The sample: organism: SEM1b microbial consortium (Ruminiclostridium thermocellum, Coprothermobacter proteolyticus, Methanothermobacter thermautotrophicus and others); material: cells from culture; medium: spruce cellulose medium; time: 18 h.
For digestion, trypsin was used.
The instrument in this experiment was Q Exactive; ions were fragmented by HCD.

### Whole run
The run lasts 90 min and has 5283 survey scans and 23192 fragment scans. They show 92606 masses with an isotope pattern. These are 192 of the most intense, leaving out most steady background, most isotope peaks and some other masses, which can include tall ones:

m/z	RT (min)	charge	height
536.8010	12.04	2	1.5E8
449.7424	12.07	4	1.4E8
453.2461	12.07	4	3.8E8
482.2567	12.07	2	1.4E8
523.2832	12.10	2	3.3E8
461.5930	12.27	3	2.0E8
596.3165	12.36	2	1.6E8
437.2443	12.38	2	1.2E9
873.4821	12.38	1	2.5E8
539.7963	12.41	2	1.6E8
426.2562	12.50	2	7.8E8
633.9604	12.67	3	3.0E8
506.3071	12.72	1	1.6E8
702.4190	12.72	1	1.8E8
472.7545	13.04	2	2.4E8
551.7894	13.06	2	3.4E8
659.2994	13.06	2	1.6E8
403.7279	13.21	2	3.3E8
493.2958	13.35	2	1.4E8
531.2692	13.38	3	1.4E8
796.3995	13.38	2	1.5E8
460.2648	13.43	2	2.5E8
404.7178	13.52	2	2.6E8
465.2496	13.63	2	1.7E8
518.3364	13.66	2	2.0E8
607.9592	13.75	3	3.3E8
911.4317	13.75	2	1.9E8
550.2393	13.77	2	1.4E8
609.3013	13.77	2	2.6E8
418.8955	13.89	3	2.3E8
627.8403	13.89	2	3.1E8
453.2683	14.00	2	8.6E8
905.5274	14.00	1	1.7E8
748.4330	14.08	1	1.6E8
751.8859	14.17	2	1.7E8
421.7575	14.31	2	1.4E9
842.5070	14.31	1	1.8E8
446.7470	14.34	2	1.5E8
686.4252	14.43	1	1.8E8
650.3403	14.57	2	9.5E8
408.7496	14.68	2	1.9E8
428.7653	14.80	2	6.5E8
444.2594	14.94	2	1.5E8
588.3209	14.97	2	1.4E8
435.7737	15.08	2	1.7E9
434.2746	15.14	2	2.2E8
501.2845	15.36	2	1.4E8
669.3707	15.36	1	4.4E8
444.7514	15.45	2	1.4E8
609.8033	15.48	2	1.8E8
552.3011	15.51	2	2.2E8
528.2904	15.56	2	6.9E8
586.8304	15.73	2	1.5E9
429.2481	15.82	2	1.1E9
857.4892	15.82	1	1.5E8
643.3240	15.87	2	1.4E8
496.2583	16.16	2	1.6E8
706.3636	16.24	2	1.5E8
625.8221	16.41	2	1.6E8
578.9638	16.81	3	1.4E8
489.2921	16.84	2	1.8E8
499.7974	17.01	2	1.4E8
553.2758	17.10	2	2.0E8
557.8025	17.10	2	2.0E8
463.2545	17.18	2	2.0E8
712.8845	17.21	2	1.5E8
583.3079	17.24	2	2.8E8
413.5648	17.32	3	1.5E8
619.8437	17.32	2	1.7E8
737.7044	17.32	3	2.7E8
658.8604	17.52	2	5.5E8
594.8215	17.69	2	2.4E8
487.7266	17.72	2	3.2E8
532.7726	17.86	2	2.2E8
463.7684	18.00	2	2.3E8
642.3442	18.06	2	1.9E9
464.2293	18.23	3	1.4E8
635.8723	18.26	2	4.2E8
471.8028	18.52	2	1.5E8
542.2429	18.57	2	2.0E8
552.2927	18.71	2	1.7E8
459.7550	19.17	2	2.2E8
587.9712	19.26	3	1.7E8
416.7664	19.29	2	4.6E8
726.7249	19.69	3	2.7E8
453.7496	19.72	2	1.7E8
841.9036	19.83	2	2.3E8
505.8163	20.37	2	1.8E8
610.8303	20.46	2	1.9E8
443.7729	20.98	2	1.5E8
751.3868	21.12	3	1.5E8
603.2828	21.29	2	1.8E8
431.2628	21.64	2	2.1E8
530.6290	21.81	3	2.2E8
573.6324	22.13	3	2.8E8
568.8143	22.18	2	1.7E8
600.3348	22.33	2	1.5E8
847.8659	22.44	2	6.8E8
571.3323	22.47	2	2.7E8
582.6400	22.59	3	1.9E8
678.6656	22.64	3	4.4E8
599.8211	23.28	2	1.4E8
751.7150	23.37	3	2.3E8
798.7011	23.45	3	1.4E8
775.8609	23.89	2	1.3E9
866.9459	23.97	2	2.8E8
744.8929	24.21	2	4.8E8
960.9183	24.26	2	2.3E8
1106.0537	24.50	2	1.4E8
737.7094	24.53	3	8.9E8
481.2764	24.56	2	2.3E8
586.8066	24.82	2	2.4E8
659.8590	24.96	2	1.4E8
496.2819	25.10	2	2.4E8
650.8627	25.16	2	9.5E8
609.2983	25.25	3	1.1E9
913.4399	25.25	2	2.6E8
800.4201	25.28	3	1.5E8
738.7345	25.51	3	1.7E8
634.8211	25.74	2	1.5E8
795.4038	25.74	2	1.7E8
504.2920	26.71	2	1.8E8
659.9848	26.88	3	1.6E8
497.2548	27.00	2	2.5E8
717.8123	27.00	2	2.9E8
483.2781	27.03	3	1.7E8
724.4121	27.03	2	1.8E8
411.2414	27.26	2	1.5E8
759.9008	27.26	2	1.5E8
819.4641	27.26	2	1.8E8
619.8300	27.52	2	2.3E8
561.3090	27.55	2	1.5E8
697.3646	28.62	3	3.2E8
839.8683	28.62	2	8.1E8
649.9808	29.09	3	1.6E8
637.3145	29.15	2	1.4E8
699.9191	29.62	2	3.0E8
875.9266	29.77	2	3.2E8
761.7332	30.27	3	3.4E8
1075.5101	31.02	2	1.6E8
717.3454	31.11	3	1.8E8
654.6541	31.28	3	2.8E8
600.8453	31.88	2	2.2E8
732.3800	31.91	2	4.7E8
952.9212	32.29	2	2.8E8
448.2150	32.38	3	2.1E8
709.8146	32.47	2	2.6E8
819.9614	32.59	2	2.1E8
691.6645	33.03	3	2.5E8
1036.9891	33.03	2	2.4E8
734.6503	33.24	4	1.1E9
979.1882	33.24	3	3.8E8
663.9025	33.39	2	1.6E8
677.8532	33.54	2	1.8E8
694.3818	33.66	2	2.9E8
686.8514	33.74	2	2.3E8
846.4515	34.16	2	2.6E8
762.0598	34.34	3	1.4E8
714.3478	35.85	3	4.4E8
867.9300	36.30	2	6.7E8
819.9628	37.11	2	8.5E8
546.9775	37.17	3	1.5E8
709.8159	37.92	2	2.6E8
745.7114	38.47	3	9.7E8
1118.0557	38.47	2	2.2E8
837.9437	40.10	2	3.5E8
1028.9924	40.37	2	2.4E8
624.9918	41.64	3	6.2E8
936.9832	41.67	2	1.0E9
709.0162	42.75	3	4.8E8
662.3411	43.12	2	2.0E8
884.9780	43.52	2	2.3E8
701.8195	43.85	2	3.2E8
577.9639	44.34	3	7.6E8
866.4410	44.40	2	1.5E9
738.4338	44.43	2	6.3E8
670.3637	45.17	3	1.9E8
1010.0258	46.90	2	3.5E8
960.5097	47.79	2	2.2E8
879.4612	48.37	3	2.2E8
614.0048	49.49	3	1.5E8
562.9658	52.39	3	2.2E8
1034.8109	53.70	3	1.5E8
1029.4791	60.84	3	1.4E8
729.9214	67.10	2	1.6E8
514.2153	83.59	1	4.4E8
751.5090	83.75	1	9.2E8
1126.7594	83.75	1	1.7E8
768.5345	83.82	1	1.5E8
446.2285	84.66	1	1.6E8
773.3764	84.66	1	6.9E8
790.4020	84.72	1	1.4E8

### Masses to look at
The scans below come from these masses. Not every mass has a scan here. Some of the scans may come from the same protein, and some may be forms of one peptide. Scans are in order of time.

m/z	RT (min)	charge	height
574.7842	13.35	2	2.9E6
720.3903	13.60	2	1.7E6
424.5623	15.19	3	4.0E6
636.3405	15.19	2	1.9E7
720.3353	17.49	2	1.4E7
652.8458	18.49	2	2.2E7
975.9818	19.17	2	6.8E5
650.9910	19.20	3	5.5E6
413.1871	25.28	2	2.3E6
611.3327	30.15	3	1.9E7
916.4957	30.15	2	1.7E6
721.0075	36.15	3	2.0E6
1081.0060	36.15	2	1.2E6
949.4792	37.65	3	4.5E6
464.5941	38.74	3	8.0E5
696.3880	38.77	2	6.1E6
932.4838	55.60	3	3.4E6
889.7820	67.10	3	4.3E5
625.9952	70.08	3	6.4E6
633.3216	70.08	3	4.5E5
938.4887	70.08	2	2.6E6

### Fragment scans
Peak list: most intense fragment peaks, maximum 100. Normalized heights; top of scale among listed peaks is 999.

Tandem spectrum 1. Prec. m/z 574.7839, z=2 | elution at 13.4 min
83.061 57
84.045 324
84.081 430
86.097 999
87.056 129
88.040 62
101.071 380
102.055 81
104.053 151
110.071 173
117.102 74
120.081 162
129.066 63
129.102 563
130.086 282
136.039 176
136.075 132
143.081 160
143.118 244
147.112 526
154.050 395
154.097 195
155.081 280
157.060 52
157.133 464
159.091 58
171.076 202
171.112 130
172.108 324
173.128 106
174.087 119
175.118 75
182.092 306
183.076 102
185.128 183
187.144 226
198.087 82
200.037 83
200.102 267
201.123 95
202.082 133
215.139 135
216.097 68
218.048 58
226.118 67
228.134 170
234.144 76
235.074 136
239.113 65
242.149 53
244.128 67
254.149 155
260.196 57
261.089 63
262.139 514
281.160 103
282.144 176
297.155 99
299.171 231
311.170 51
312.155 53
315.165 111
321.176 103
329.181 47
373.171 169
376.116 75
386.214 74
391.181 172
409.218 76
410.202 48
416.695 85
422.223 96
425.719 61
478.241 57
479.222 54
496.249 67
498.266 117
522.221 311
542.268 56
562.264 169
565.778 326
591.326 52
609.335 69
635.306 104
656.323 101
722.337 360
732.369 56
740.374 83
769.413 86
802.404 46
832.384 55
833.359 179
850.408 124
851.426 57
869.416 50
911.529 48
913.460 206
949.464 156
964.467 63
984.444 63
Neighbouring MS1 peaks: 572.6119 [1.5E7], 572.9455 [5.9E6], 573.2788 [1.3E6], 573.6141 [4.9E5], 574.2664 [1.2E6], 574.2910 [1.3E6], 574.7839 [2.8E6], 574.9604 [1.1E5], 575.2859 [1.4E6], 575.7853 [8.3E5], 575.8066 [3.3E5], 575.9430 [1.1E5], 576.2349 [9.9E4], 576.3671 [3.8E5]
Fragment matches:
ion	m/z
y1 +K	147.112
y2 +D	262.139
y3 +E	391.181
y4 +M	522.221
y5 +I	635.306
y6 +S	722.337
y8 +VQ	949.464
b2 +QA	200.102
b3 +V	299.171
y1-H2O	129.102
y1-NH3	130.086
y2-H2O	244.128
y3-H2O	373.171
y7-H2O	832.384
y7-H2O 2+	416.695
b2-H2O	182.092
b2-NH3	183.076
b3-H2O	281.160
b3-NH3	282.144
b4-H2O	409.218
b4-NH3	410.202
b5-H2O	496.249
b6-H2O	609.335
b7-H2O	740.374
b8-H2O	869.416
b9-H2O	984.444
a1	101.071
a2	172.108
precursor-H2O 2+	565.778
internal AV-CO	143.118
internal AV	171.112
internal SI-CO	173.128
internal QS-H2O	198.087
internal SI	201.123
internal QS	216.097
internal VQ	228.134
internal ME	261.089
internal VQS-H2O	297.155
internal QSI-H2O	311.170
internal VQS	315.165
internal QSI	329.181
internal MED	376.116
imm(E-H2O)	84.045
imm(K-NH3)	84.081
imm(L/I)	86.097
imm(D)	88.040
imm(E)	102.055
imm(M)	104.053
Peptide: QAVQSIMEDK
Estimated confidence: almost certain, 99%
From: Phosphoribosylamine--glycine ligase (purD, A3DEU8, Acetivibrio thermocellus)

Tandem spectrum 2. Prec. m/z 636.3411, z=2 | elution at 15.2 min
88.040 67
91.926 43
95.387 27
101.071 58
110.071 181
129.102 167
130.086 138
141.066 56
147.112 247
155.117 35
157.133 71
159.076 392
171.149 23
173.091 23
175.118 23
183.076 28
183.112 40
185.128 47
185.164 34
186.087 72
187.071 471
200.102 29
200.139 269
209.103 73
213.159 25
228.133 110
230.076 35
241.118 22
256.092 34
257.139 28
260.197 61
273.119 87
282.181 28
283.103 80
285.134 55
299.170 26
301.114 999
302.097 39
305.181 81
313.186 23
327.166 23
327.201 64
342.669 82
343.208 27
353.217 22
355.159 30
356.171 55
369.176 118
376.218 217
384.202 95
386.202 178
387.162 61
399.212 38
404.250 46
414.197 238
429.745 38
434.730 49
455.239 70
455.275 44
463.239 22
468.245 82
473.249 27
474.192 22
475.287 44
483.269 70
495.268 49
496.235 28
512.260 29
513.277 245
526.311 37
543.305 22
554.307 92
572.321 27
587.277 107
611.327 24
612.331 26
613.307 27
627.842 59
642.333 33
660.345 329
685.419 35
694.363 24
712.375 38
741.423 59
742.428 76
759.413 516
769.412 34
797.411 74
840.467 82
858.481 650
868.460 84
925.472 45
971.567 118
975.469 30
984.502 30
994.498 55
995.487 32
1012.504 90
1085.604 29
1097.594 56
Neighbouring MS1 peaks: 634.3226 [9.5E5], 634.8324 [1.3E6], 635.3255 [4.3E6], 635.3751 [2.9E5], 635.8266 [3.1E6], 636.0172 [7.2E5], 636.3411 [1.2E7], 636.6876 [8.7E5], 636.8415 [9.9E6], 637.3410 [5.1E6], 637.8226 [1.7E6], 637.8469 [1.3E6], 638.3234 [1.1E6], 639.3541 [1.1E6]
Fragment matches:
ion	m/z
y1 +K	147.112
y3 +GT	305.181
y4 +A	376.218
y6 +FH	660.345
y8 +VV	858.481
y8 2+	429.745
y9 +I	971.567
y10 +N	1085.604
y10 2+	543.305
b2 +DA	187.071
b3 +N	301.114
b4 +I	414.197
b6 +VV	612.331
y1-H2O	129.102
y1-NH3	130.086
y5-H2O	495.268
y6-H2O	642.333
y8-H2O	840.467
b3-H2O	283.103
b5-NH3	496.235
a1	88.040
a2	159.076
a3	273.119
a4	386.202
internal IV-CO	185.164
internal AN	186.087
internal NI-CO	200.139
internal HA	209.103
internal IV	213.159
internal NI	228.133
internal FH-CO	257.139
internal FH	285.134
internal ANI	299.170
internal NIV	327.201
internal FHA	356.171
internal VFH	384.202
internal VFHA	455.239
internal VVFH	483.269
imm(H)	110.071
Peptide: DANIVVFHAGTK
Estimated confidence: almost certain, 99%
From: Phosphoribosylamine--glycine ligase (purD, A3DEU8, Acetivibrio thermocellus)

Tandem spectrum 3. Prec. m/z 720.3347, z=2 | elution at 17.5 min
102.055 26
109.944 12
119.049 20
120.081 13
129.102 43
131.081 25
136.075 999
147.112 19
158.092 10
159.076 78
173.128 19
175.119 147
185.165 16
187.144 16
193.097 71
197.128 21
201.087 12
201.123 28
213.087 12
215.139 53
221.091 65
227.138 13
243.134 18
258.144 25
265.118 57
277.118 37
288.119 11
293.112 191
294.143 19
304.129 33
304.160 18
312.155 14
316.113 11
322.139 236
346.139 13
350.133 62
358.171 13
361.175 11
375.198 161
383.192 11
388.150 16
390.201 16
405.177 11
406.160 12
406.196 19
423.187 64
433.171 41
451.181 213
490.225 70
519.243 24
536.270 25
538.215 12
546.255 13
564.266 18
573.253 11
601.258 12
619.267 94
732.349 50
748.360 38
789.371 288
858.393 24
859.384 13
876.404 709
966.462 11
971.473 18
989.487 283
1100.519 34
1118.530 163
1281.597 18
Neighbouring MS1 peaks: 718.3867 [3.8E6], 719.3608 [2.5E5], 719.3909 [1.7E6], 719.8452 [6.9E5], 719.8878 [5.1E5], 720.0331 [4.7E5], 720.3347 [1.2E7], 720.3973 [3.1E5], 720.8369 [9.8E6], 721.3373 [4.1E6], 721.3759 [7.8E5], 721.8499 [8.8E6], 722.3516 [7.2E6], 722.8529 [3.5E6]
Fragment matches:
ion	m/z
y1 +R	175.119
y2 +E	304.160
y3 +A	375.198
y4 +D	490.225
y5 +E	619.267
y6 +I	732.349
y7 +G	789.371
y8 +S	876.404
y9 +I	989.487
y10 +E	1118.530
y11 +Y	1281.597
b2 +TG	159.076
b3 +Y	322.139
b4 +E	451.181
b5 +I	564.266
y1-NH3	158.092
y3-NH3	358.171
y5-H2O	601.258
y8-H2O	858.393
y8-NH3	859.384
y9-H2O	971.473
y10-H2O	1100.519
b3-H2O	304.129
b4-H2O	433.171
b5-H2O	546.255
a2	131.081
a3	294.143
a4	423.187
a5	536.270
internal IS-CO	173.128
internal GY-CO	193.097
internal AE	201.087
internal IS	201.123
internal EI-CO	215.139
internal GY	221.091
internal EI	243.134
internal ISG	258.144
internal YE-CO	265.118
internal YE	293.112
internal EDA	316.113
internal GYE	350.133
internal YEI	406.196
imm(E)	102.055
imm(Y)	136.075
Peptide: TGYEISGIEDAER
Estimated confidence: almost certain, 99%
From: Phosphoribosylamine--glycine ligase (purD, A3DEU8, Acetivibrio thermocellus)

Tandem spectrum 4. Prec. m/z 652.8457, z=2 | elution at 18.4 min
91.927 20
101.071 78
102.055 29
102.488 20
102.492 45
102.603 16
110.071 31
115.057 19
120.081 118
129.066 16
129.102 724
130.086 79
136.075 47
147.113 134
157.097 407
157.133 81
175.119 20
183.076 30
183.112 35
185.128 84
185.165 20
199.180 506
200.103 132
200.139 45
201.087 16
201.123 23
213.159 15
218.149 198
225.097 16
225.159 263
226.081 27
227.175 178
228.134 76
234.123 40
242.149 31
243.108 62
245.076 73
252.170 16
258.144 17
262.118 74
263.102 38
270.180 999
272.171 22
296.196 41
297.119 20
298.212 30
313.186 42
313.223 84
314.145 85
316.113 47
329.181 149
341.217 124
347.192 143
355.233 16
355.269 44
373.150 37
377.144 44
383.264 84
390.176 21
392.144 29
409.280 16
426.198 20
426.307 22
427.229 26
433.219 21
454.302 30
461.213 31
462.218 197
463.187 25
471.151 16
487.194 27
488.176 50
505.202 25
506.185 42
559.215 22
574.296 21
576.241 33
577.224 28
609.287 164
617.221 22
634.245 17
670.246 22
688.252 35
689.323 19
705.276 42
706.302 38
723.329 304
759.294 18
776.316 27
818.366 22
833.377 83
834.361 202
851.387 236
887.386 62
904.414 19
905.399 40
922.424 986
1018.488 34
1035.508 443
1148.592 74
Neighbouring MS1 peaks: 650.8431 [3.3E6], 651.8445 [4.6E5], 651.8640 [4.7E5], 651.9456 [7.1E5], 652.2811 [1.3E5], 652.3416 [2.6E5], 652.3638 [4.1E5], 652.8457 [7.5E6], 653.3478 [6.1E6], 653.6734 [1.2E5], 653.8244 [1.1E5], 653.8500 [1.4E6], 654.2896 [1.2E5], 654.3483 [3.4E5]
Fragment matches:
ion	m/z
y1 +K	147.113
y2 +A	218.149
y3 +E	347.192
y4 +D	462.218
y5 +F	609.287
y6 +N	723.329
y7 +Q	851.387
y7 2+	426.198
y8 +A	922.424
y9 +I	1035.508
y10 +I	1148.592
b2 +GV	157.097
b3 +I	270.180
b4 +I	383.264
b5 +A	454.302
y1-NH3	130.086
y2-H2O	200.139
y2-NH3	201.123
y3-H2O	329.181
y6-NH3	706.302
y7-H2O	833.377
y7-NH3	834.361
y8-H2O	904.414
y8-NH3	905.399
y9-NH3	1018.488
b3-H2O	252.170
a2	129.102
a4	355.269
a5	426.307
internal IA-CO	157.133
internal EA-H2O	183.076
internal IA	185.128
internal VI-CO	185.165
internal II-CO	199.180
internal AQ	200.103
internal EA	201.087
internal VI	213.159
internal II	227.175
internal NF-CO	234.123
internal QN	243.108
internal DE	245.076
internal NF	262.118
internal FD	263.102
internal IIA	298.212
internal IAQ	313.186
internal AQN	314.145
internal DEA	316.113
internal NFD	377.144
internal QNF	390.176
internal FDE	392.144
internal IAQN	427.229
internal AQNF	461.213
internal QNFD	505.202
internal NFDE	506.185
imm(Q)	101.071
imm(E)	102.055
imm(F)	120.081
Peptide: GVIIAQNFDEAK
Estimated confidence: almost certain, 99%
From: Phosphoribosylamine--glycine ligase (purD, A3DEU8, Acetivibrio thermocellus)

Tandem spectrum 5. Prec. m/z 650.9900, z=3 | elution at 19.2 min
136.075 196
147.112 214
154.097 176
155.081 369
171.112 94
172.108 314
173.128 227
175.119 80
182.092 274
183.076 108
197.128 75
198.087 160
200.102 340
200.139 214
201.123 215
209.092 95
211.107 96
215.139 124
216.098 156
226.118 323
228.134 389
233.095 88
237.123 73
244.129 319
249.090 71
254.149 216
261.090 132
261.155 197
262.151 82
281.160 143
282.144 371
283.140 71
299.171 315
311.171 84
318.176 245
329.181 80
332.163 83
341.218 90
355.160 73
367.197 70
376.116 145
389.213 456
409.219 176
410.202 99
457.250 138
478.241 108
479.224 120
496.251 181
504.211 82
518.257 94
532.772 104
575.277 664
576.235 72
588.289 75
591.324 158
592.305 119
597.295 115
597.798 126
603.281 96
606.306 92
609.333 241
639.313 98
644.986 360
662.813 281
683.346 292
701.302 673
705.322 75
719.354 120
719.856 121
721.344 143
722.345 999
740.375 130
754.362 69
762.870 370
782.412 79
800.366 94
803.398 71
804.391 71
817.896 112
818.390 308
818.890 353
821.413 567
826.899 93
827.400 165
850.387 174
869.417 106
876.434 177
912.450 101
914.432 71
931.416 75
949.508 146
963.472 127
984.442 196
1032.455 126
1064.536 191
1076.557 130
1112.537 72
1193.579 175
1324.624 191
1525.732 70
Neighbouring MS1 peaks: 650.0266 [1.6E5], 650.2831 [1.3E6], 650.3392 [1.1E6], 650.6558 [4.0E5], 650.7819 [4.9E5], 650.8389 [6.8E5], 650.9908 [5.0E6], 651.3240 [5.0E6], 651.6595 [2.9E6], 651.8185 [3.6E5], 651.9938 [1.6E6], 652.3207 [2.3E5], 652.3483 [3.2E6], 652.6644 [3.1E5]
Relative to scan 1, the neutral mass is about 802.39 Da heavier. Shared peaks include that scan's b2, b3 and y1. Shifted by that mass: that scan's y2 to 1064.536 (y10 here), y3 to 1193.579 (y11 here), y4 to 1324.624 (y12 here).
Fragment matches:
ion	m/z
y1 +K	147.112
y2 +N	261.155
y3 +G	318.176
y4 +A	389.213
y5 +E	518.257
y6 +G	575.277
y7 +F	722.345
y8 +V	821.413
y9 +K	949.508
y10 +D	1064.536
y10 2+	532.772
y11 +E	1193.579
y11 2+	597.295
y12 +M	1324.624
y12 2+	662.813
y13 2+ +I	719.354
y14 2+ +S	762.870
y15 2+ +Q	826.899
y16 2+ +V	876.434
b2 +QA	200.102
b3 +V	299.171
y2-NH3	244.129
y7-NH3	705.322
y8-H2O	803.398
y8-NH3	804.391
y11-H2O 2+	588.289
y14-NH3 2+	754.362
y15-H2O 2+	817.896
y15-NH3 2+	818.390
b2-H2O	182.092
b2-NH3	183.076
b3-H2O	281.160
b3-NH3	282.144
b4-H2O	409.219
b4-NH3	410.202
b5-H2O	496.251
b6-H2O	609.333
b7-H2O	740.375
b8-H2O	869.417
b9-H2O	984.442
b10-H2O	1112.537
b11-H2O 2+	606.306
a2	172.108
precursor-H2O 3+	644.986
internal AV	171.112
internal SI-CO	173.128
internal QS-H2O	198.087
internal VQ-CO	200.139
internal SI	201.123
internal QS	216.098
internal VQ	228.134
internal ME-CO	233.095
internal ME	261.090
internal QSI-H2O	311.171
internal QSI	329.181
internal SIM	332.163
internal MED	376.116
internal MEDK	504.211
y11 2+ iso1	597.798
y13 2+ iso1	719.856
y15-NH3 2+ iso1	818.890
y15 2+ iso1	827.400
Peptide: QAVQSIMEDKVFGEAGNK
Estimated confidence: almost certain, 99%
From: Phosphoribosylamine--glycine ligase (purD, A3DEU8, Acetivibrio thermocellus)

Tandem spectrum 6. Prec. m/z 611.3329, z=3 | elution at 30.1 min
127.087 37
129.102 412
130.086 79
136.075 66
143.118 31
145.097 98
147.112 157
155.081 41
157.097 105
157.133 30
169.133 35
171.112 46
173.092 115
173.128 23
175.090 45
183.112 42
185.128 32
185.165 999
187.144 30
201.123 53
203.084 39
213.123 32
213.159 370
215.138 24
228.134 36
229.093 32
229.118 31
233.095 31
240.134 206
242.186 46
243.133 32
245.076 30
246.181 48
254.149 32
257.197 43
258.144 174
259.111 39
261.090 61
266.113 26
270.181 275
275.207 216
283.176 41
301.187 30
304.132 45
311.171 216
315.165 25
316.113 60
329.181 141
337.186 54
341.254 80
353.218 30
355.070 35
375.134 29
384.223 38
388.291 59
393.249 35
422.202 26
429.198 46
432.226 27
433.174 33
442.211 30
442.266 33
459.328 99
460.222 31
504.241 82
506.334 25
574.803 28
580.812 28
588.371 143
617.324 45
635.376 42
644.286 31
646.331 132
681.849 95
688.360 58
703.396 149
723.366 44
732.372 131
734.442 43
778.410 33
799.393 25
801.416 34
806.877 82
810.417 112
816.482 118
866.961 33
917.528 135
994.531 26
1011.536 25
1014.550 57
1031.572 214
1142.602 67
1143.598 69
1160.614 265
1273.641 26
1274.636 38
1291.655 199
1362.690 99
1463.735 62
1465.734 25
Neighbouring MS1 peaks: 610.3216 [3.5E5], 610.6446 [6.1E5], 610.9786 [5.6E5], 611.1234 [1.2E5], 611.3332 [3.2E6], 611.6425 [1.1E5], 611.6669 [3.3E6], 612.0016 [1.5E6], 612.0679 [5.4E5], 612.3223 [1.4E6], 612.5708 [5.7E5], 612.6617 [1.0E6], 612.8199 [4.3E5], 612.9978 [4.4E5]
Fragment matches:
ion	m/z
y1 +K	147.112
y2 +K	275.207
y3 +I	388.291
y4 +A	459.328
y5 +E	588.371
y6 +D	703.396
y7 +L	816.482
y8 +T	917.528
y9 +N	1031.572
y10 +E	1160.614
y10 2+	580.812
y11 +M	1291.655
y11 2+	646.331
y12 +A	1362.690
y12 2+	681.849
y13 +T	1463.735
y13 2+	732.372
y15 2+ +GV	810.417
y16 2+ +L	866.961
b2 +VL	213.159
b3 +G	270.181
b8	801.416
y1-H2O	129.102
y1-NH3	130.086
y2-H2O	257.197
y9-NH3	1014.550
y10-H2O	1142.602
y11-H2O	1273.641
y11-NH3	1274.636
y13-H2O 2+	723.366
a2	185.165
a3	242.186
internal LG-CO	143.118
internal TA-CO	145.097
internal TA-H2O	155.081
internal GV	157.097
internal AI-CO	157.133
internal LG	171.112
internal TA	173.092
internal VT-CO	173.128
internal AM-CO	175.090
internal VT-H2O	183.112
internal AI	185.128
internal TL-CO	187.144
internal VT	201.123
internal AM	203.084
internal TL	215.138
internal LD	229.118
internal ME-CO	233.095
internal GVT-H2O	240.134
internal DE	245.076
internal GVT	258.144
internal ME	261.090
internal TAM	304.132
internal NTL-H2O	311.171
internal DEA	316.113
internal NTL	329.181
internal MEN	375.134
internal LDEA	429.198
internal TAME	433.174
internal EAIK	442.266
y10-H2O iso1	1143.598
Peptide: VLGVTAMENTLDEAIKK
Estimated confidence: almost certain, 99%
From: Phosphoribosylamine--glycine ligase (purD, A3DEU8, Acetivibrio thermocellus)
Probably mixed in: EGPVGPGLALQQALGDQGK [z=3] - y5 504.241, y6 617.324, y7 688.360, b9 778.410

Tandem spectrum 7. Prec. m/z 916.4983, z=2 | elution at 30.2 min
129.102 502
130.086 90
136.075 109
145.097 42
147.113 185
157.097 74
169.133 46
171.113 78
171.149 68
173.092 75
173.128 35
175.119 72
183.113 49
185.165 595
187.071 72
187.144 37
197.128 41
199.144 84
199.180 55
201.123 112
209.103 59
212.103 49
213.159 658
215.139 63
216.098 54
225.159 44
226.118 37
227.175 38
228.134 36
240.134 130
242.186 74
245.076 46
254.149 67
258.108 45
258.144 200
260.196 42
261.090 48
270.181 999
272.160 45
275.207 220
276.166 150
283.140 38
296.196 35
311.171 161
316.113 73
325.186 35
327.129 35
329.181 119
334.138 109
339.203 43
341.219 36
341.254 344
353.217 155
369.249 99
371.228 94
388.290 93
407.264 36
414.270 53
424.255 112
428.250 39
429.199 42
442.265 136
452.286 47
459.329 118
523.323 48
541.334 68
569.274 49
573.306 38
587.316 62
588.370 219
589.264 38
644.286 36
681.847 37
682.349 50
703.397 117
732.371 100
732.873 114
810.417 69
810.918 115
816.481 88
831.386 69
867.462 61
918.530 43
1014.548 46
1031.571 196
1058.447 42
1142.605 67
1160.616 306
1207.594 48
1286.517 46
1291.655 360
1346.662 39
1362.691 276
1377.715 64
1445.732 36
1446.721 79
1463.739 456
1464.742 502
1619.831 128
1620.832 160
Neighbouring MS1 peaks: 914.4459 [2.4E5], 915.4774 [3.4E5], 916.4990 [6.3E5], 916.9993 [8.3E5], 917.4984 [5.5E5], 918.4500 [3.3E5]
Same neutral mass as scan 6, in a different charge state and at about the same time. Shared peaks include that scan's y9, y10, y11, y12, y12 2+, y13, y13 2+ and y15 2+.
Fragment matches:
ion	m/z
y1 +K	147.113
y2 +K	275.207
y3 +I	388.290
y4 +A	459.329
y5 +E	588.370
y6 +D	703.397
y7 +L	816.481
y9 +NT	1031.571
y10 +E	1160.616
y11 +M	1291.655
y12 +A	1362.691
y12 2+	681.847
y13 +T	1463.739
y13 2+	732.371
y15 +GV	1619.831
y15 2+	810.417
b2 +VL	213.159
b3 +G	270.181
b4 +V	369.249
b6 +TA	541.334
y1-H2O	129.102
y1-NH3	130.086
y9-NH3	1014.548
y10-H2O	1142.605
y13-H2O	1445.732
y13-NH3	1446.721
b5-H2O	452.286
b6-H2O	523.323
a2	185.165
a3	242.186
a4	341.254
internal TA-CO	145.097
internal GV	157.097
internal LG	171.113
internal TA	173.092
internal VT-CO	173.128
internal VT-H2O	183.113
internal TL-CO	187.144
internal TL-H2O	197.128
internal VT	201.123
internal TL	215.139
internal NT	216.098
internal GVT-H2O	240.134
internal DE	245.076
internal VTA-H2O	254.149
internal GVT	258.144
internal ME	261.090
internal VTA	272.160
internal NTL-H2O	311.171
internal DEA	316.113
internal NTL	329.181
internal LGVT	371.228
internal LDEA	429.199
internal EAIK	442.265
y12 2+ iso1	682.349
y13 2+ iso1	732.873
y15 2+ iso1	810.918
y13 iso1	1464.742
y15 iso1	1620.832
Peptide: VLGVTAMENTLDEAIKK
Estimated confidence: almost certain, 99%
From: Phosphoribosylamine--glycine ligase (purD, A3DEU8, Acetivibrio thermocellus)

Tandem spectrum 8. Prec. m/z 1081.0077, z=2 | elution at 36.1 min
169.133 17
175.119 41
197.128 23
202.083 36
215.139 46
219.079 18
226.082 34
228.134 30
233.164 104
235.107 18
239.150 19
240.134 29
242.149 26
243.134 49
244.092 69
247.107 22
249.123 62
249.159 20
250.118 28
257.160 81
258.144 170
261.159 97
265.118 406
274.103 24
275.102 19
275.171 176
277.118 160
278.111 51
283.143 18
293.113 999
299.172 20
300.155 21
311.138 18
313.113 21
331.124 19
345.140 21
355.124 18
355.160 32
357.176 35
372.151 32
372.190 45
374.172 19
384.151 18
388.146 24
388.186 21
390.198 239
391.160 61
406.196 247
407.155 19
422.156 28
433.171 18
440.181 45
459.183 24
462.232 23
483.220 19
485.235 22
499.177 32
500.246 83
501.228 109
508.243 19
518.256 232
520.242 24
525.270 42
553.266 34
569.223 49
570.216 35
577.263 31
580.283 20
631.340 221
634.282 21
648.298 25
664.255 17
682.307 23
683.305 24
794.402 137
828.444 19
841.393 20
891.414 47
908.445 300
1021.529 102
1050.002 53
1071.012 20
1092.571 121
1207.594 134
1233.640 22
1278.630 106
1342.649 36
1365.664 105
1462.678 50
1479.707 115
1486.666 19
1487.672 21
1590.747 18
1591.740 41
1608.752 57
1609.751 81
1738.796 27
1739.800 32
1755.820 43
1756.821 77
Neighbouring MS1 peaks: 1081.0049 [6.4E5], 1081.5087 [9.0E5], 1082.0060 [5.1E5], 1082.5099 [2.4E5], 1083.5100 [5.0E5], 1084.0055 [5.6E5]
Fragment matches:
ion	m/z
y2 +QK	275.171
y3 +D	390.198
y4 +Q	518.256
y5 +L	631.340
y6 +Y	794.402
y7 +N	908.445
y8 +I	1021.529
y9 +A	1092.571
y10 +D	1207.594
y11 +A	1278.630
y12 +S	1365.664
y13 +N	1479.707
y14 +E	1608.752
y15 +F	1755.820
b2 +YE	293.113
b3 +I	406.196
b4 +F	553.266
b5 +E	682.307
y2-H2O	257.160
y2-NH3	258.144
y3-H2O	372.190
y4-H2O	500.246
y4-NH3	501.228
y7-NH3	891.414
y13-NH3	1462.678
y14-H2O	1590.747
y15-NH3	1738.796
b2-H2O	275.102
b3-H2O	388.186
a2	265.118
a4	525.270
internal NS	202.083
internal EI-CO	215.139
internal EN-H2O	226.082
internal IN	228.134
internal IF-CO	233.164
internal LQ	242.149
internal EI	243.134
internal EN	244.092
internal FE-CO	249.123
internal NY-CO	250.118
internal IF	261.159
internal SAD	274.103
internal FE	277.118
internal NY	278.111
internal AIN	299.172
internal DAI	300.155
internal ENS-H2O	313.113
internal ENS	331.124
internal SADA	345.140
internal LQD	357.176
internal QDQ	372.151
internal NSAD	388.146
internal FEN	391.160
internal AINY	462.232
internal LQDQ	485.235
internal YLQD	520.242
y14 iso1	1609.751
y15-NH3 iso1	1739.800
y15 iso1	1756.821
Peptide: YEIFENSADAINYLQDQK
Estimated confidence: almost certain, 99%
From: Phosphoribosylamine--glycine ligase (purD, A3DEU8, Acetivibrio thermocellus)

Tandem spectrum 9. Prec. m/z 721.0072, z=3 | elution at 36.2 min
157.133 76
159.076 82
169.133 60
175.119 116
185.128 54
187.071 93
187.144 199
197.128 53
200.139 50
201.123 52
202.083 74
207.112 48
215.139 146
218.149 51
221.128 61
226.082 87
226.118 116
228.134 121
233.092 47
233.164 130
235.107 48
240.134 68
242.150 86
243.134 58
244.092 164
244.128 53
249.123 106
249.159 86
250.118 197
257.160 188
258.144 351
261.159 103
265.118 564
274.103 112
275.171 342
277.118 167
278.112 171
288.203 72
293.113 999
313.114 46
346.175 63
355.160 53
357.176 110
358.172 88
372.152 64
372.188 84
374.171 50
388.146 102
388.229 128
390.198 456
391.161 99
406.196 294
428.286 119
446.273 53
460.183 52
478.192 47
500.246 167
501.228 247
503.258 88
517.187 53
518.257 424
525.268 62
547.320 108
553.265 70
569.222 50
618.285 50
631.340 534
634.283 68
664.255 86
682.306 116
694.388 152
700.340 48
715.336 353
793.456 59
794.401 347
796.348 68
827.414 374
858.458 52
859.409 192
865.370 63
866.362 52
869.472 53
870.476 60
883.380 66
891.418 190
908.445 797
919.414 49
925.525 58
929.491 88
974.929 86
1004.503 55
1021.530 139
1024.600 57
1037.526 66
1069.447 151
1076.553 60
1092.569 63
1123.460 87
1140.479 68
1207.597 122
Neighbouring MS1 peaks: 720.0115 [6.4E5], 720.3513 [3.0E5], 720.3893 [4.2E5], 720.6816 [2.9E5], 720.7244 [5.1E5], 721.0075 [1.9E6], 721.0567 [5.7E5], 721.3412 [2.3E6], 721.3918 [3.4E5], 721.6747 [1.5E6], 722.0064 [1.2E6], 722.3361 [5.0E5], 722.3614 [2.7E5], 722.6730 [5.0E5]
Same neutral mass as scan 8, at another charge and at about the same time. The peaks in common include that scan's y3, y4, y5, y6, y7, y8, y9 and y10.
Fragment matches:
ion	m/z
y2 +QK	275.171
y3 +D	390.198
y4 +Q	518.257
y5 +L	631.340
y6 +Y	794.401
y7 +N	908.445
y8 +I	1021.530
y9 +A	1092.569
y10 +D	1207.597
b2 +YE	293.113
b3 +I	406.196
b4 +F	553.265
b5 +E	682.306
b6 +N	796.348
b7 +S	883.380
b9 +AD	1069.447
b10 +A	1140.479
y2-H2O	257.160
y2-NH3	258.144
y3-H2O	372.188
y4-H2O	500.246
y4-NH3	501.228
y7-NH3	891.418
y8-NH3	1004.503
b7-H2O	865.370
b7-NH3	866.362
b10-NH3	1123.460
a2	265.118
a4	525.268
precursor-NH3 3+	715.336
internal AI-CO	157.133
internal SA	159.076
internal AI	185.128
internal AD	187.071
internal IN-CO	200.139
internal NS	202.083
internal EI-CO	215.139
internal EN-H2O	226.082
internal IN	228.134
internal IF-CO	233.164
internal LQ	242.150
internal EI	243.134
internal EN	244.092
internal FE-CO	249.123
internal NY-CO	250.118
internal IF	261.159
internal SAD	274.103
internal FE	277.118
internal NY	278.112
internal LQD	357.176
internal QDQ	372.152
internal NSAD	388.146
internal FEN	391.161
internal FENS	478.192
Peptide: YEIFENSADAINYLQDQK
Estimated confidence: almost certain, 99%
From: Phosphoribosylamine--glycine ligase (purD, A3DEU8, Acetivibrio thermocellus)

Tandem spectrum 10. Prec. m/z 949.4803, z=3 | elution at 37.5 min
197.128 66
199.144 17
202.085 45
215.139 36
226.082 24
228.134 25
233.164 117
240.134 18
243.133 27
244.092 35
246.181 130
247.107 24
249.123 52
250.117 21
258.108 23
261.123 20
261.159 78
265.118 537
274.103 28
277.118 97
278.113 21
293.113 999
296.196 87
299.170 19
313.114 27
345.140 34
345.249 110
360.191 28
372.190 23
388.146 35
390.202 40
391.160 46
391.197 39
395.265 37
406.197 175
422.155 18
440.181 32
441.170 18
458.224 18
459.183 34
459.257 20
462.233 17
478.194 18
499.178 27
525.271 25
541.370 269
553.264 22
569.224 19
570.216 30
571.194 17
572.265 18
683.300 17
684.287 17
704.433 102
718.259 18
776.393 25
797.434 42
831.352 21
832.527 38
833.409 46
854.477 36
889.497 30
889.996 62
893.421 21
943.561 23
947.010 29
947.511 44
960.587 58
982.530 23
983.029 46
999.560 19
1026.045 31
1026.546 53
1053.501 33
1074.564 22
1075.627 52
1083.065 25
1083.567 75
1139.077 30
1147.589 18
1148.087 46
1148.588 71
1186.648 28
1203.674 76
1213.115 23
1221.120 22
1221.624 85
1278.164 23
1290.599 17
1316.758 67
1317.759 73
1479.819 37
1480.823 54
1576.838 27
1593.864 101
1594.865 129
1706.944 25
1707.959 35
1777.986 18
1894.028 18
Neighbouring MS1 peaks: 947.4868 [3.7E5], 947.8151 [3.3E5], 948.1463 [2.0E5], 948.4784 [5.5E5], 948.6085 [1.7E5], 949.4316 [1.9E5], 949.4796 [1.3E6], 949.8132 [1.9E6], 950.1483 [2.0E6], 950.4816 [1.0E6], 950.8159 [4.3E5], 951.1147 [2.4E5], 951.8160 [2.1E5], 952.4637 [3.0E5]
Compared with scan 8, this peptide measures about 685.42 Da heavier. Recurring here: scan 8's b2, b3 and b4. Shifted by that mass: scan 8's y2 to 960.587 (y8 here), y4 to 1203.674 (y10 here), y5 to 1316.758 (y11 here), y6 to 1479.819 (y12 here), y7 to 1593.864 (y13 here).
Fragment matches:
ion	m/z
y2 +VK	246.181
y3 +V	345.249
y5 +PV	541.370
y6 +Y	704.433
y7 +K	832.527
y8 +Q	960.587
y10 +QD	1203.674
y11 +L	1316.758
y12 +Y	1479.819
y13 +N	1593.864
y13 2+	797.434
y14 +I	1706.944
y15 +A	1777.986
y15 2+	889.497
y16 2+ +D	947.010
y17 2+ +A	982.530
y18 2+ +S	1026.045
y19 2+ +N	1083.065
y20 2+ +E	1147.589
y21 2+ +F	1221.120
b2 +YE	293.113
b3 +I	406.197
b4 +F	553.264
y8-NH3	943.561
y10-NH3	1186.648
y13-NH3	1576.838
y20-NH3 2+	1139.077
a2	265.118
a4	525.271
internal PV	197.128
internal VV	199.144
internal EI-CO	215.139
internal EN-H2O	226.082
internal IN	228.134
internal IF-CO	233.164
internal EI	243.133
internal EN	244.092
internal FE-CO	249.123
internal NY-CO	250.117
internal ADA	258.108
internal YP	261.123
internal IF	261.159
internal SAD	274.103
internal FE	277.118
internal NY	278.113
internal PVV	296.196
internal AIN	299.170
internal SADA	345.140
internal YPV	360.191
internal DQK	372.190
internal NSAD	388.146
internal EIF	390.202
internal FEN	391.160
internal INY	391.197
internal PVVV	395.265
internal YPVV	459.257
internal AINY	462.233
internal FENS	478.194
y15 2+ iso1	889.996
y16 2+ iso1	947.511
y17 2+ iso1	983.029
y18 2+ iso1	1026.546
y20 2+ iso1	1148.087
y20 2+ iso2	1148.588
y11 iso1	1317.759
y12 iso1	1480.823
y13 iso1	1594.865
y14 iso1	1707.959
Peptide: YEIFENSADAINYLQDQKYPVVVK
Estimated confidence: almost certain, 99%
From: Phosphoribosylamine--glycine ligase (purD, A3DEU8, Acetivibrio thermocellus)

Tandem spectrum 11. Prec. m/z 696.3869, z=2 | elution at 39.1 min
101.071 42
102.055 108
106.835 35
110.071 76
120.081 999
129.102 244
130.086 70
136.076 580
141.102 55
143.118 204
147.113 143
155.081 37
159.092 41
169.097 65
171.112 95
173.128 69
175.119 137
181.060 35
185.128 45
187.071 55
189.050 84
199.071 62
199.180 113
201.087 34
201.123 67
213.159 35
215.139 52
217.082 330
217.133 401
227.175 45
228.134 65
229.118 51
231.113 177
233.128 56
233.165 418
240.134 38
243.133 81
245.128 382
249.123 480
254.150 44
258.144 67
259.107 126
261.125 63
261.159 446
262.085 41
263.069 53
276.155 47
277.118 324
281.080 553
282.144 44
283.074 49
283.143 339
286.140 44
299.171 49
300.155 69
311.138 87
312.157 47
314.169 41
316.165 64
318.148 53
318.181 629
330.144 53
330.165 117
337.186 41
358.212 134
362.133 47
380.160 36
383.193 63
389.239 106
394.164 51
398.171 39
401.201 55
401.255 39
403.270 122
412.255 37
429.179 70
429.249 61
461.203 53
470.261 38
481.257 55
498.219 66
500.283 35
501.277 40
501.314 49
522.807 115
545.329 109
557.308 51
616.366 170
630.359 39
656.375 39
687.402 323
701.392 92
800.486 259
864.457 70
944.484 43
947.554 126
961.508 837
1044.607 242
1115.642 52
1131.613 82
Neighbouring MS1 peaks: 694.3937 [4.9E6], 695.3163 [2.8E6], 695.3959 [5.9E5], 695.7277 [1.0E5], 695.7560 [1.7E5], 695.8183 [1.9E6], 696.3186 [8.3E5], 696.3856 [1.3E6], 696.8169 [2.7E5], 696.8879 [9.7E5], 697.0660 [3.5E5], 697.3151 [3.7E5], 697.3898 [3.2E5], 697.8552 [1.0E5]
Fragment matches:
ion	m/z
y1 +K	147.113
y2 +E	276.155
y3 +L	389.239
y5 +GV	545.329
y6 +A	616.366
y7 +A	687.402
y8 +I	800.486
y9 +F	947.554
y10 +P	1044.607
y10 2+	522.807
y11 +A	1115.642
b2 +EF	277.118
y1-H2O	129.102
y1-NH3	130.086
y2-H2O	258.144
b2-H2O	259.107
b3-H2O	330.144
a1	102.055
a2	249.123
internal AGV	228.134
internal AAGV	299.171
internal FAP	316.165
internal PFI	358.212
internal APFI	429.249
internal PFIAA	500.283
internal PFIAAG	557.308
imm(F)	120.081
Peptide: EFAPFIAAGVLEK
Estimated confidence: highly likely, 90%
From: Flavin oxidoreductase/NADH oxidase (Cst_c00410, L7VNF9, Thermoclostridium stercorarium)
Probably mixed in: FLGIPYAEVLNR [z=2] - y1 175.119, b2 261.159, b3 318.181, y4 501.314, y5 630.359, y6 701.392, y7 864.457, y8 961.508, y10 1131.613

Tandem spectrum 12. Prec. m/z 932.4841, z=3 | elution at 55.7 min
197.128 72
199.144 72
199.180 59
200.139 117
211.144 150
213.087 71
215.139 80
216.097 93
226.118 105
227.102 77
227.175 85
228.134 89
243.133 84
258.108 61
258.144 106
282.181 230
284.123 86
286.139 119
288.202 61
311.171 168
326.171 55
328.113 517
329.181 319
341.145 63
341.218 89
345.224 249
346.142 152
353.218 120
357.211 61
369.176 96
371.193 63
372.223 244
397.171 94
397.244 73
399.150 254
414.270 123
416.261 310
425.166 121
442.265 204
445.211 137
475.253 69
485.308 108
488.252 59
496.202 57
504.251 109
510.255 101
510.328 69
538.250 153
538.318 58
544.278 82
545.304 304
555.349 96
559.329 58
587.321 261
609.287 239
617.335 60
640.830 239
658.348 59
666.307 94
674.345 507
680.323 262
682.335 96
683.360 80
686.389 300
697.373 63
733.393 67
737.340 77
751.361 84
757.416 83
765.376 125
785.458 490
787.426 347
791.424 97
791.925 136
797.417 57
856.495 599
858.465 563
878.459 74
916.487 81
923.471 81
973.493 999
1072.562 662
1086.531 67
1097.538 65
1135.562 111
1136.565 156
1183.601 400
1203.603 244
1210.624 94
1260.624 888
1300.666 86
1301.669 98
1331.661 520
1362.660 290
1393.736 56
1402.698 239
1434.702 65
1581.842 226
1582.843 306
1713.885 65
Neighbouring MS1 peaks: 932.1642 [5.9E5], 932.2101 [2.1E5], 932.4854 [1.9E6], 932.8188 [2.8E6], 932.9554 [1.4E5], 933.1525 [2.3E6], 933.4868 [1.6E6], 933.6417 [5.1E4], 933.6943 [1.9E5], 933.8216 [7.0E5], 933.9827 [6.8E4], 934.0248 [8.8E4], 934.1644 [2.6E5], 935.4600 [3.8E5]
Fragment matches:
ion	m/z
y2 +IR	288.202
y3 +G	345.224
y4 +A	416.261
y5 +E	545.304
y6 +E	674.345
y7 +L	787.426
y8 +A	858.465
y9 +D	973.493
y10 +V	1072.562
y11 +M	1203.603
y12 +G	1260.624
y13 +A	1331.661
y14 +A	1402.698
b3 +KID	357.211
b4 +M	488.252
b5 +V	587.321
b6 +V	686.389
b7 +V	785.458
b8 +A	856.495
b11 +PDD	1183.601
b12 2+ +P	640.830
b13 +L	1393.736
b13 2+	697.373
a5	559.329
internal VV	199.144
internal PL	211.144
internal PD	213.087
internal LE-CO	215.139
internal LE	243.133
internal EAG	258.108
internal PLA	282.181
internal APD	284.123
internal VDA	286.139
internal DPL	326.171
internal PDD	328.113
internal DMV	346.142
internal PLAA	353.218
internal EAGI	371.193
internal APDD	399.150
internal PDDP	425.166
internal DMVV	445.211
internal PDDPL	538.250
internal PDDPLA	609.287
Peptide: KIDMVVVAPDDPLAAGMVDALEEAGIR
Estimated confidence: almost certain, 99%
From: Phosphoribosylamine--glycine ligase (purD, A3DEU8, Acetivibrio thermocellus)

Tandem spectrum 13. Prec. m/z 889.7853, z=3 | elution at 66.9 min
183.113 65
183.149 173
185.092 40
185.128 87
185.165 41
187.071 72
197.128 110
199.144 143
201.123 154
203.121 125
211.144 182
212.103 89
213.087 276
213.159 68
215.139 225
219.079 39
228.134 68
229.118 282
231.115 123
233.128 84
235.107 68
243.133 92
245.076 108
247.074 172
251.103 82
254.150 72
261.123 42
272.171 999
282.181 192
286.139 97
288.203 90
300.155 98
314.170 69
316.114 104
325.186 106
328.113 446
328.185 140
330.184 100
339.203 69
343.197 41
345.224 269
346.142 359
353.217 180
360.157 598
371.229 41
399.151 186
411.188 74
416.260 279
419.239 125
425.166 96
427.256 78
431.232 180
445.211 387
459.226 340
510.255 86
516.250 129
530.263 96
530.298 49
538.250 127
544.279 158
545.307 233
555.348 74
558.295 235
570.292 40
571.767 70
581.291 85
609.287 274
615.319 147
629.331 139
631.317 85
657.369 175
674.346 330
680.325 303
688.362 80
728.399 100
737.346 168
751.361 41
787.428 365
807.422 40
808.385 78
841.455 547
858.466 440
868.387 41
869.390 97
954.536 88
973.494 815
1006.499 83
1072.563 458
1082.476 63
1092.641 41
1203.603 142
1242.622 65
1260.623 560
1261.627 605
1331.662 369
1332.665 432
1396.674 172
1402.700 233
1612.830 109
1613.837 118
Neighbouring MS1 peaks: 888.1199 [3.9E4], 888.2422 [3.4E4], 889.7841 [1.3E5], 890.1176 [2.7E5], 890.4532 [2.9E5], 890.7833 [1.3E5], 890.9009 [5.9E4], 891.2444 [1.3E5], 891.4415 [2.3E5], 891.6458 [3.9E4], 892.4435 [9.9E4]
Relative to scan 12, the neutral mass is about 128.10 Da lighter. The peaks in common include scan 12's y7, y8, y9, y10, y11, y12, y13 and y14. Shifted by that mass: scan 12's b3 to 229.118 (b2 here), b4 to 360.157 (b3 here), b5 to 459.226 (b4 here), b6 to 558.295 (b5 here), b7 to 657.369 (b6 here).
Fragment matches:
ion	m/z
y2 +IR	288.203
y3 +G	345.224
y4 +A	416.260
y5 +E	545.307
y6 +E	674.346
y7 +L	787.428
y8 +A	858.466
y9 +D	973.494
y10 +V	1072.563
y11 +M	1203.603
y12 +G	1260.623
y13 +A	1331.662
y14 +A	1402.700
y16 +PL	1612.830
b2 +ID	229.118
b3 +M	360.157
b4 +V	459.226
b5 +V	558.295
b6 +V	657.369
b7 +A	728.399
y12-H2O	1242.622
a2	201.123
a4	431.232
a5	530.298
internal PLA	282.181
internal VDA	286.139
internal DAL	300.155
internal ALE	314.170
internal PDD	328.113
internal MVV	330.184
internal DMV	346.142
internal PLAA	353.217
internal APDD	399.151
internal PDDP	425.166
internal DMVV	445.211
internal PDDPL	538.250
internal PDDPLA	609.287
y12 iso1	1261.627
y13 iso1	1332.665
y16 iso1	1613.837
Peptide: IDMVVVAPDDPLAAGMVDALEEAGIR
Estimated confidence: almost certain, 99%
From: Phosphoribosylamine--glycine ligase (purD, A3DEU8, Acetivibrio thermocellus)
Probably mixed in: AIASLVSDEELNPDFILPLPFDPR [z=3] - b2 185.128, y2 272.171, b4 343.197, b6 555.348, y5 631.317, y7 841.455, y8 954.536

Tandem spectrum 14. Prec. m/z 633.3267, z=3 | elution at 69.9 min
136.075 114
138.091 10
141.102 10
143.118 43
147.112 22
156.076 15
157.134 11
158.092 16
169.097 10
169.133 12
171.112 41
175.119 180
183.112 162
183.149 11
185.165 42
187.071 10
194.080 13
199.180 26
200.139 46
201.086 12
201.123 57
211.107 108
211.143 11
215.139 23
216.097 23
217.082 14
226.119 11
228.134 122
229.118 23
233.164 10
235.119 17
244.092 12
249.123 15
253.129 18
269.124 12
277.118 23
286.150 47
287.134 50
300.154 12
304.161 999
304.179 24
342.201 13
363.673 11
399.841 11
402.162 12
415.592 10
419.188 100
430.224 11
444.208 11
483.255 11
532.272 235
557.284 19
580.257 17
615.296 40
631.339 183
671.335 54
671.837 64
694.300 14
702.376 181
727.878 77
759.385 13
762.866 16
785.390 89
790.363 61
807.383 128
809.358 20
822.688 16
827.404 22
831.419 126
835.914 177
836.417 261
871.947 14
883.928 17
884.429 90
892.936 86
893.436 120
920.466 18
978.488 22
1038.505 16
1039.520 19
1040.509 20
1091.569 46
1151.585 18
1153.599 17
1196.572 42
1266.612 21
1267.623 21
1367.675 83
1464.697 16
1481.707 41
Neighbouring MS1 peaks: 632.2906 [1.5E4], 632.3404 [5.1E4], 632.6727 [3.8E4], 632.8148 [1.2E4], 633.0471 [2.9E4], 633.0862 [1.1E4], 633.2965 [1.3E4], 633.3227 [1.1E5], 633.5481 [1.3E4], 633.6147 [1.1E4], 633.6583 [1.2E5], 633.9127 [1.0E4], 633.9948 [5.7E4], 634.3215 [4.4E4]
Fragment matches:
ion	m/z
y1 +R	175.119
y2 +E	304.161
y3 +D	419.188
y4 +I	532.272
y5 +V	631.339
y6 +A	702.376
y7 +E	831.419
y8 +F	978.488
y9 +I	1091.569
y11 2+ +ID[Cation:Na]	671.335
y12 2+ +I	727.878
y13 2+ +D	785.390
y14 2+ +T	835.914
y15 2+ +N	892.936
b2 +LN	228.134
b4 +TD	444.208
b7 +IID[Cation:Na]	807.383
b8 +I	920.466
b10 +FE	1196.572
b11 +A	1267.623
y1-NH3	158.092
y2-H2O	286.150
y2-NH3	287.134
y3-NH3	402.162
y14-NH3 2+	827.404
y15-H2O 2+	883.928
y15-NH3 2+	884.429
b2-NH3	211.107
b7-NH3	790.363
a2	200.139
internal AV-CO	143.118
internal AV	171.112
internal EA	201.086
internal DI-CO	201.123
internal NT	216.097
internal TD	217.082
internal DI	229.118
internal FE-CO	249.123
internal FE	277.118
internal EAV	300.154
internal DII	342.201
y11 2+ iso1	671.837
y14 2+ iso1	836.417
y15 2+ iso1	893.436
Peptide: LNTDIIDIFEAVIDER with a sodium ion in place of a proton (+21.982 Da); the site is not settled
Estimated confidence: highly likely, 90%
From: Phosphoribosylamine--glycine ligase (purD, A3DEU8, Acetivibrio thermocellus)

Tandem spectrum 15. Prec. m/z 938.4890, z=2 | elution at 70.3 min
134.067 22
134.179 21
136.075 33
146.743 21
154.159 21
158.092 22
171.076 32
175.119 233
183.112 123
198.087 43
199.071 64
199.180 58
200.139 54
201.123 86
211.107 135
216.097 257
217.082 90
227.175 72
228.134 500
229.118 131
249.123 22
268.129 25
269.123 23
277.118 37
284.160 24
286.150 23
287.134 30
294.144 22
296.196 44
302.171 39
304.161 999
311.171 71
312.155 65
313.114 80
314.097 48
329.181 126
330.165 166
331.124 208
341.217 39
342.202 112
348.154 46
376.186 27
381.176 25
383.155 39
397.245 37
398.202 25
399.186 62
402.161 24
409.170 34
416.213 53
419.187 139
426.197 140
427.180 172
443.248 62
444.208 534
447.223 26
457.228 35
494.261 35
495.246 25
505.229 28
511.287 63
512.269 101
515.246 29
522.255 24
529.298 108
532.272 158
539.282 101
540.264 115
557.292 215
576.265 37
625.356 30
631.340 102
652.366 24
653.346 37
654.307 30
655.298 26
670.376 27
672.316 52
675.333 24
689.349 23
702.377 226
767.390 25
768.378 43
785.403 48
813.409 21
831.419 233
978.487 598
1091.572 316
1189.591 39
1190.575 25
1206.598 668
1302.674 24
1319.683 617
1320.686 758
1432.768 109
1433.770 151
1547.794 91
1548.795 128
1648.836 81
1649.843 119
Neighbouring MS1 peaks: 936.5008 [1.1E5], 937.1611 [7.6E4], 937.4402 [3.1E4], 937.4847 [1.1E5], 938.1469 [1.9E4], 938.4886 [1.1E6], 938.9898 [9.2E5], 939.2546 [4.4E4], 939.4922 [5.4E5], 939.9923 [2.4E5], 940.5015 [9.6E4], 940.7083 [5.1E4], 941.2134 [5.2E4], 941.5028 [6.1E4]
Relative to scan 14, this peptide measures about 21.99 Da lighter. The peaks in common include that scan's y2, y3, y4, y5, y6, y7, y8 and y9. Shifted by that mass: scan 14's b7 to 785.403.
Fragment matches:
ion	m/z
y1 +R	175.119
y2 +E	304.161
y3 +D	419.187
y4 +I	532.272
y5 +V	631.340
y6 +A	702.377
y7 +E	831.419
y8 +F	978.487
y9 +I	1091.572
y10 +D	1206.598
y11 +I	1319.683
y12 +I	1432.768
y13 +D	1547.794
y14 +T	1648.836
b2 +LN	228.134
b3 +T	329.181
b4 +D	444.208
b5 +I	557.292
b6 +I	670.376
b7 +D	785.403
y1-NH3	158.092
y2-H2O	286.150
y2-NH3	287.134
y3-NH3	402.161
y4-NH3	515.246
y7-H2O	813.409
b2-NH3	211.107
b3-H2O	311.171
b3-NH3	312.155
b4-H2O	426.197
b4-NH3	427.180
b5-H2O	539.282
b5-NH3	540.264
b6-H2O	652.366
b6-NH3	653.346
b7-H2O	767.390
b7-NH3	768.378
a2	200.139
a4	416.213
a5	529.298
internal NT-H2O	198.087
internal TD-H2O	199.071
internal II-CO	199.180
internal DI-CO	201.123
internal NT	216.097
internal TD	217.082
internal II	227.175
internal DI	229.118
internal FE-CO	249.123
internal FE	277.118
internal NTD-H2O	313.114
internal TDI	330.165
internal NTD	331.124
internal DII	342.202
internal FEA	348.154
internal DIF	376.186
internal TDII	443.248
internal FEAV	447.223
internal DIID	457.228
internal DIFE	505.229
y11 iso1	1320.686
y12 iso1	1433.770
y13 iso1	1548.795
y14 iso1	1649.843
Peptide: LNTDIIDIFEAVIDER
Estimated confidence: almost certain, 99%
From: Phosphoribosylamine--glycine ligase (purD, A3DEU8, Acetivibrio thermocellus)

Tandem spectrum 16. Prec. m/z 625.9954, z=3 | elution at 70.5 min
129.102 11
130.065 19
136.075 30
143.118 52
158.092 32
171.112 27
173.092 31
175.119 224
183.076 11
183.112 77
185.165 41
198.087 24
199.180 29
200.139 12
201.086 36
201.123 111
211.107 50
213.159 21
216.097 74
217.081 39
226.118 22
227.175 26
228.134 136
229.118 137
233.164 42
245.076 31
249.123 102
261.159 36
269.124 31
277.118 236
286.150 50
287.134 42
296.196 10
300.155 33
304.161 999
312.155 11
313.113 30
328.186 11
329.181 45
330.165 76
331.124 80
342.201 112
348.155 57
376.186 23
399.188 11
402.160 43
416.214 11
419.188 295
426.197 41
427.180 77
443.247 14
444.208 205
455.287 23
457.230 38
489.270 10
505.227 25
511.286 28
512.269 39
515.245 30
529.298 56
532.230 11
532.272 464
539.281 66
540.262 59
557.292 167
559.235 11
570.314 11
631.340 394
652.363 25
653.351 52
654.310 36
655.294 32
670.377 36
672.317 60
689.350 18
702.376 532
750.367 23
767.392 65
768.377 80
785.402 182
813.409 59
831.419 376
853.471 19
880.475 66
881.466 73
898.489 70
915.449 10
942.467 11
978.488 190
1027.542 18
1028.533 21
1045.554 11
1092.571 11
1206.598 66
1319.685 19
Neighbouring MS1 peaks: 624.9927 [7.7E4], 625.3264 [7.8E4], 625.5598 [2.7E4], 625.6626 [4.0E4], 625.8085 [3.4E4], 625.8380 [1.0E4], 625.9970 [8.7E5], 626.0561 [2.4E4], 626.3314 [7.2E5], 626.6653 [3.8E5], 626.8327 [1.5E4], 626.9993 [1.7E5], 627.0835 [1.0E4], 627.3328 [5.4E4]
The same neutral mass as scan 15, in a different charge state and at about the same time. The peaks in common include scan 15's y3, y4, y5, y6, y7, y8, y10 and y11.
Fragment matches:
ion	m/z
y1 +R	175.119
y2 +E	304.161
y3 +D	419.188
y4 +I	532.272
y5 +V	631.340
y6 +A	702.376
y7 +E	831.419
y7 2+	416.214
y8 +F	978.488
y10 +DI	1206.598
y11 +I	1319.685
b2 +LN	228.134
b3 +T	329.181
b4 +D	444.208
b5 +I	557.292
b6 +I	670.377
b7 +D	785.402
b8 +I	898.489
b9 +F	1045.554
y1-NH3	158.092
y2-H2O	286.150
y2-NH3	287.134
y3-NH3	402.160
y4-NH3	515.245
y7-H2O	813.409
b2-NH3	211.107
b3-NH3	312.155
b4-H2O	426.197
b4-NH3	427.180
b5-H2O	539.281
b5-NH3	540.262
b6-H2O	652.363
b6-NH3	653.351
b7-H2O	767.392
b7-NH3	768.377
b8-H2O	880.475
b8-NH3	881.466
b9-H2O	1027.542
b9-NH3	1028.533
a2	200.139
a5	529.298
internal AV-CO	143.118
internal AV	171.112
internal EA-CO	173.092
internal EA-H2O	183.076
internal VI-CO	185.165
internal NT-H2O	198.087
internal II-CO	199.180
internal EA	201.086
internal DI-CO	201.123
internal VI	213.159
internal NT	216.097
internal TD	217.081
internal II	227.175
internal DI	229.118
internal IF-CO	233.164
internal DE	245.076
internal FE-CO	249.123
internal IF	261.159
internal FE	277.118
internal EAV	300.155
internal NTD-H2O	313.113
internal VID	328.186
internal TDI	330.165
internal NTD	331.124
internal DII	342.201
internal FEA	348.155
internal DIF	376.186
internal TDII	443.247
internal IIDI	455.287
internal DIID	457.230
internal IDIF	489.270
internal DIFE	505.227
Peptide: LNTDIIDIFEAVIDER
Estimated confidence: almost certain, 99%
From: Phosphoribosylamine--glycine ligase (purD, A3DEU8, Acetivibrio thermocellus)

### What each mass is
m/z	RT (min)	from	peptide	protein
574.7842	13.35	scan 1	QAVQSIMEDK	purD
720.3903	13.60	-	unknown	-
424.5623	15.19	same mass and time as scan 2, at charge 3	DANIVVFHAGTK	purD
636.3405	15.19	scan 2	DANIVVFHAGTK	purD
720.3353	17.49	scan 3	TGYEISGIEDAER	purD
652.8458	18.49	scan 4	GVIIAQNFDEAK	purD
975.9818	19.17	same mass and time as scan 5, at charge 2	QAVQSIMEDKVFGEAGNK	purD
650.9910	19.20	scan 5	QAVQSIMEDKVFGEAGNK	purD
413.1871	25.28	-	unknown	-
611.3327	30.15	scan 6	VLGVTAMENTLDEAIKK	purD
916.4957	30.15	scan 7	VLGVTAMENTLDEAIKK	purD
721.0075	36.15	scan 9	YEIFENSADAINYLQDQK	purD
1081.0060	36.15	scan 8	YEIFENSADAINYLQDQK	purD
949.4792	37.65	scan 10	YEIFENSADAINYLQDQKYPVVVK	purD
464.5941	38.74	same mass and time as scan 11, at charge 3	EFAPFIAAGVLEK	Flavin oxidoreductase/NADH oxidase (L7VNF9)
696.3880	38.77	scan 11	EFAPFIAAGVLEK	Flavin oxidoreductase/NADH oxidase (L7VNF9)
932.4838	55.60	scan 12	KIDMVVVAPDDPLAAGMVDALEEAGIR	purD
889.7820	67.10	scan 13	IDMVVVAPDDPLAAGMVDALEEAGIR	purD
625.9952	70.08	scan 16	LNTDIIDIFEAVIDER	purD
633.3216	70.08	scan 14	LNTDIIDIFEAVIDER with a sodium ion in place of a proton (+21.982 Da); the site is not settled	purD
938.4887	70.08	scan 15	LNTDIIDIFEAVIDER	purD

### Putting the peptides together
- Scans 1, 2, 3, 4, 5, 6, 7, 8, 9, 10, 12, 13, 14, 15 and 16: 11 peptides of Phosphoribosylamine--glycine ligase (purD, A3DEU8, Acetivibrio thermocellus). These scans cover residues 62-88, 120-143, 152-181, 300-315, 344-368 and 381-397 of its 419 residues.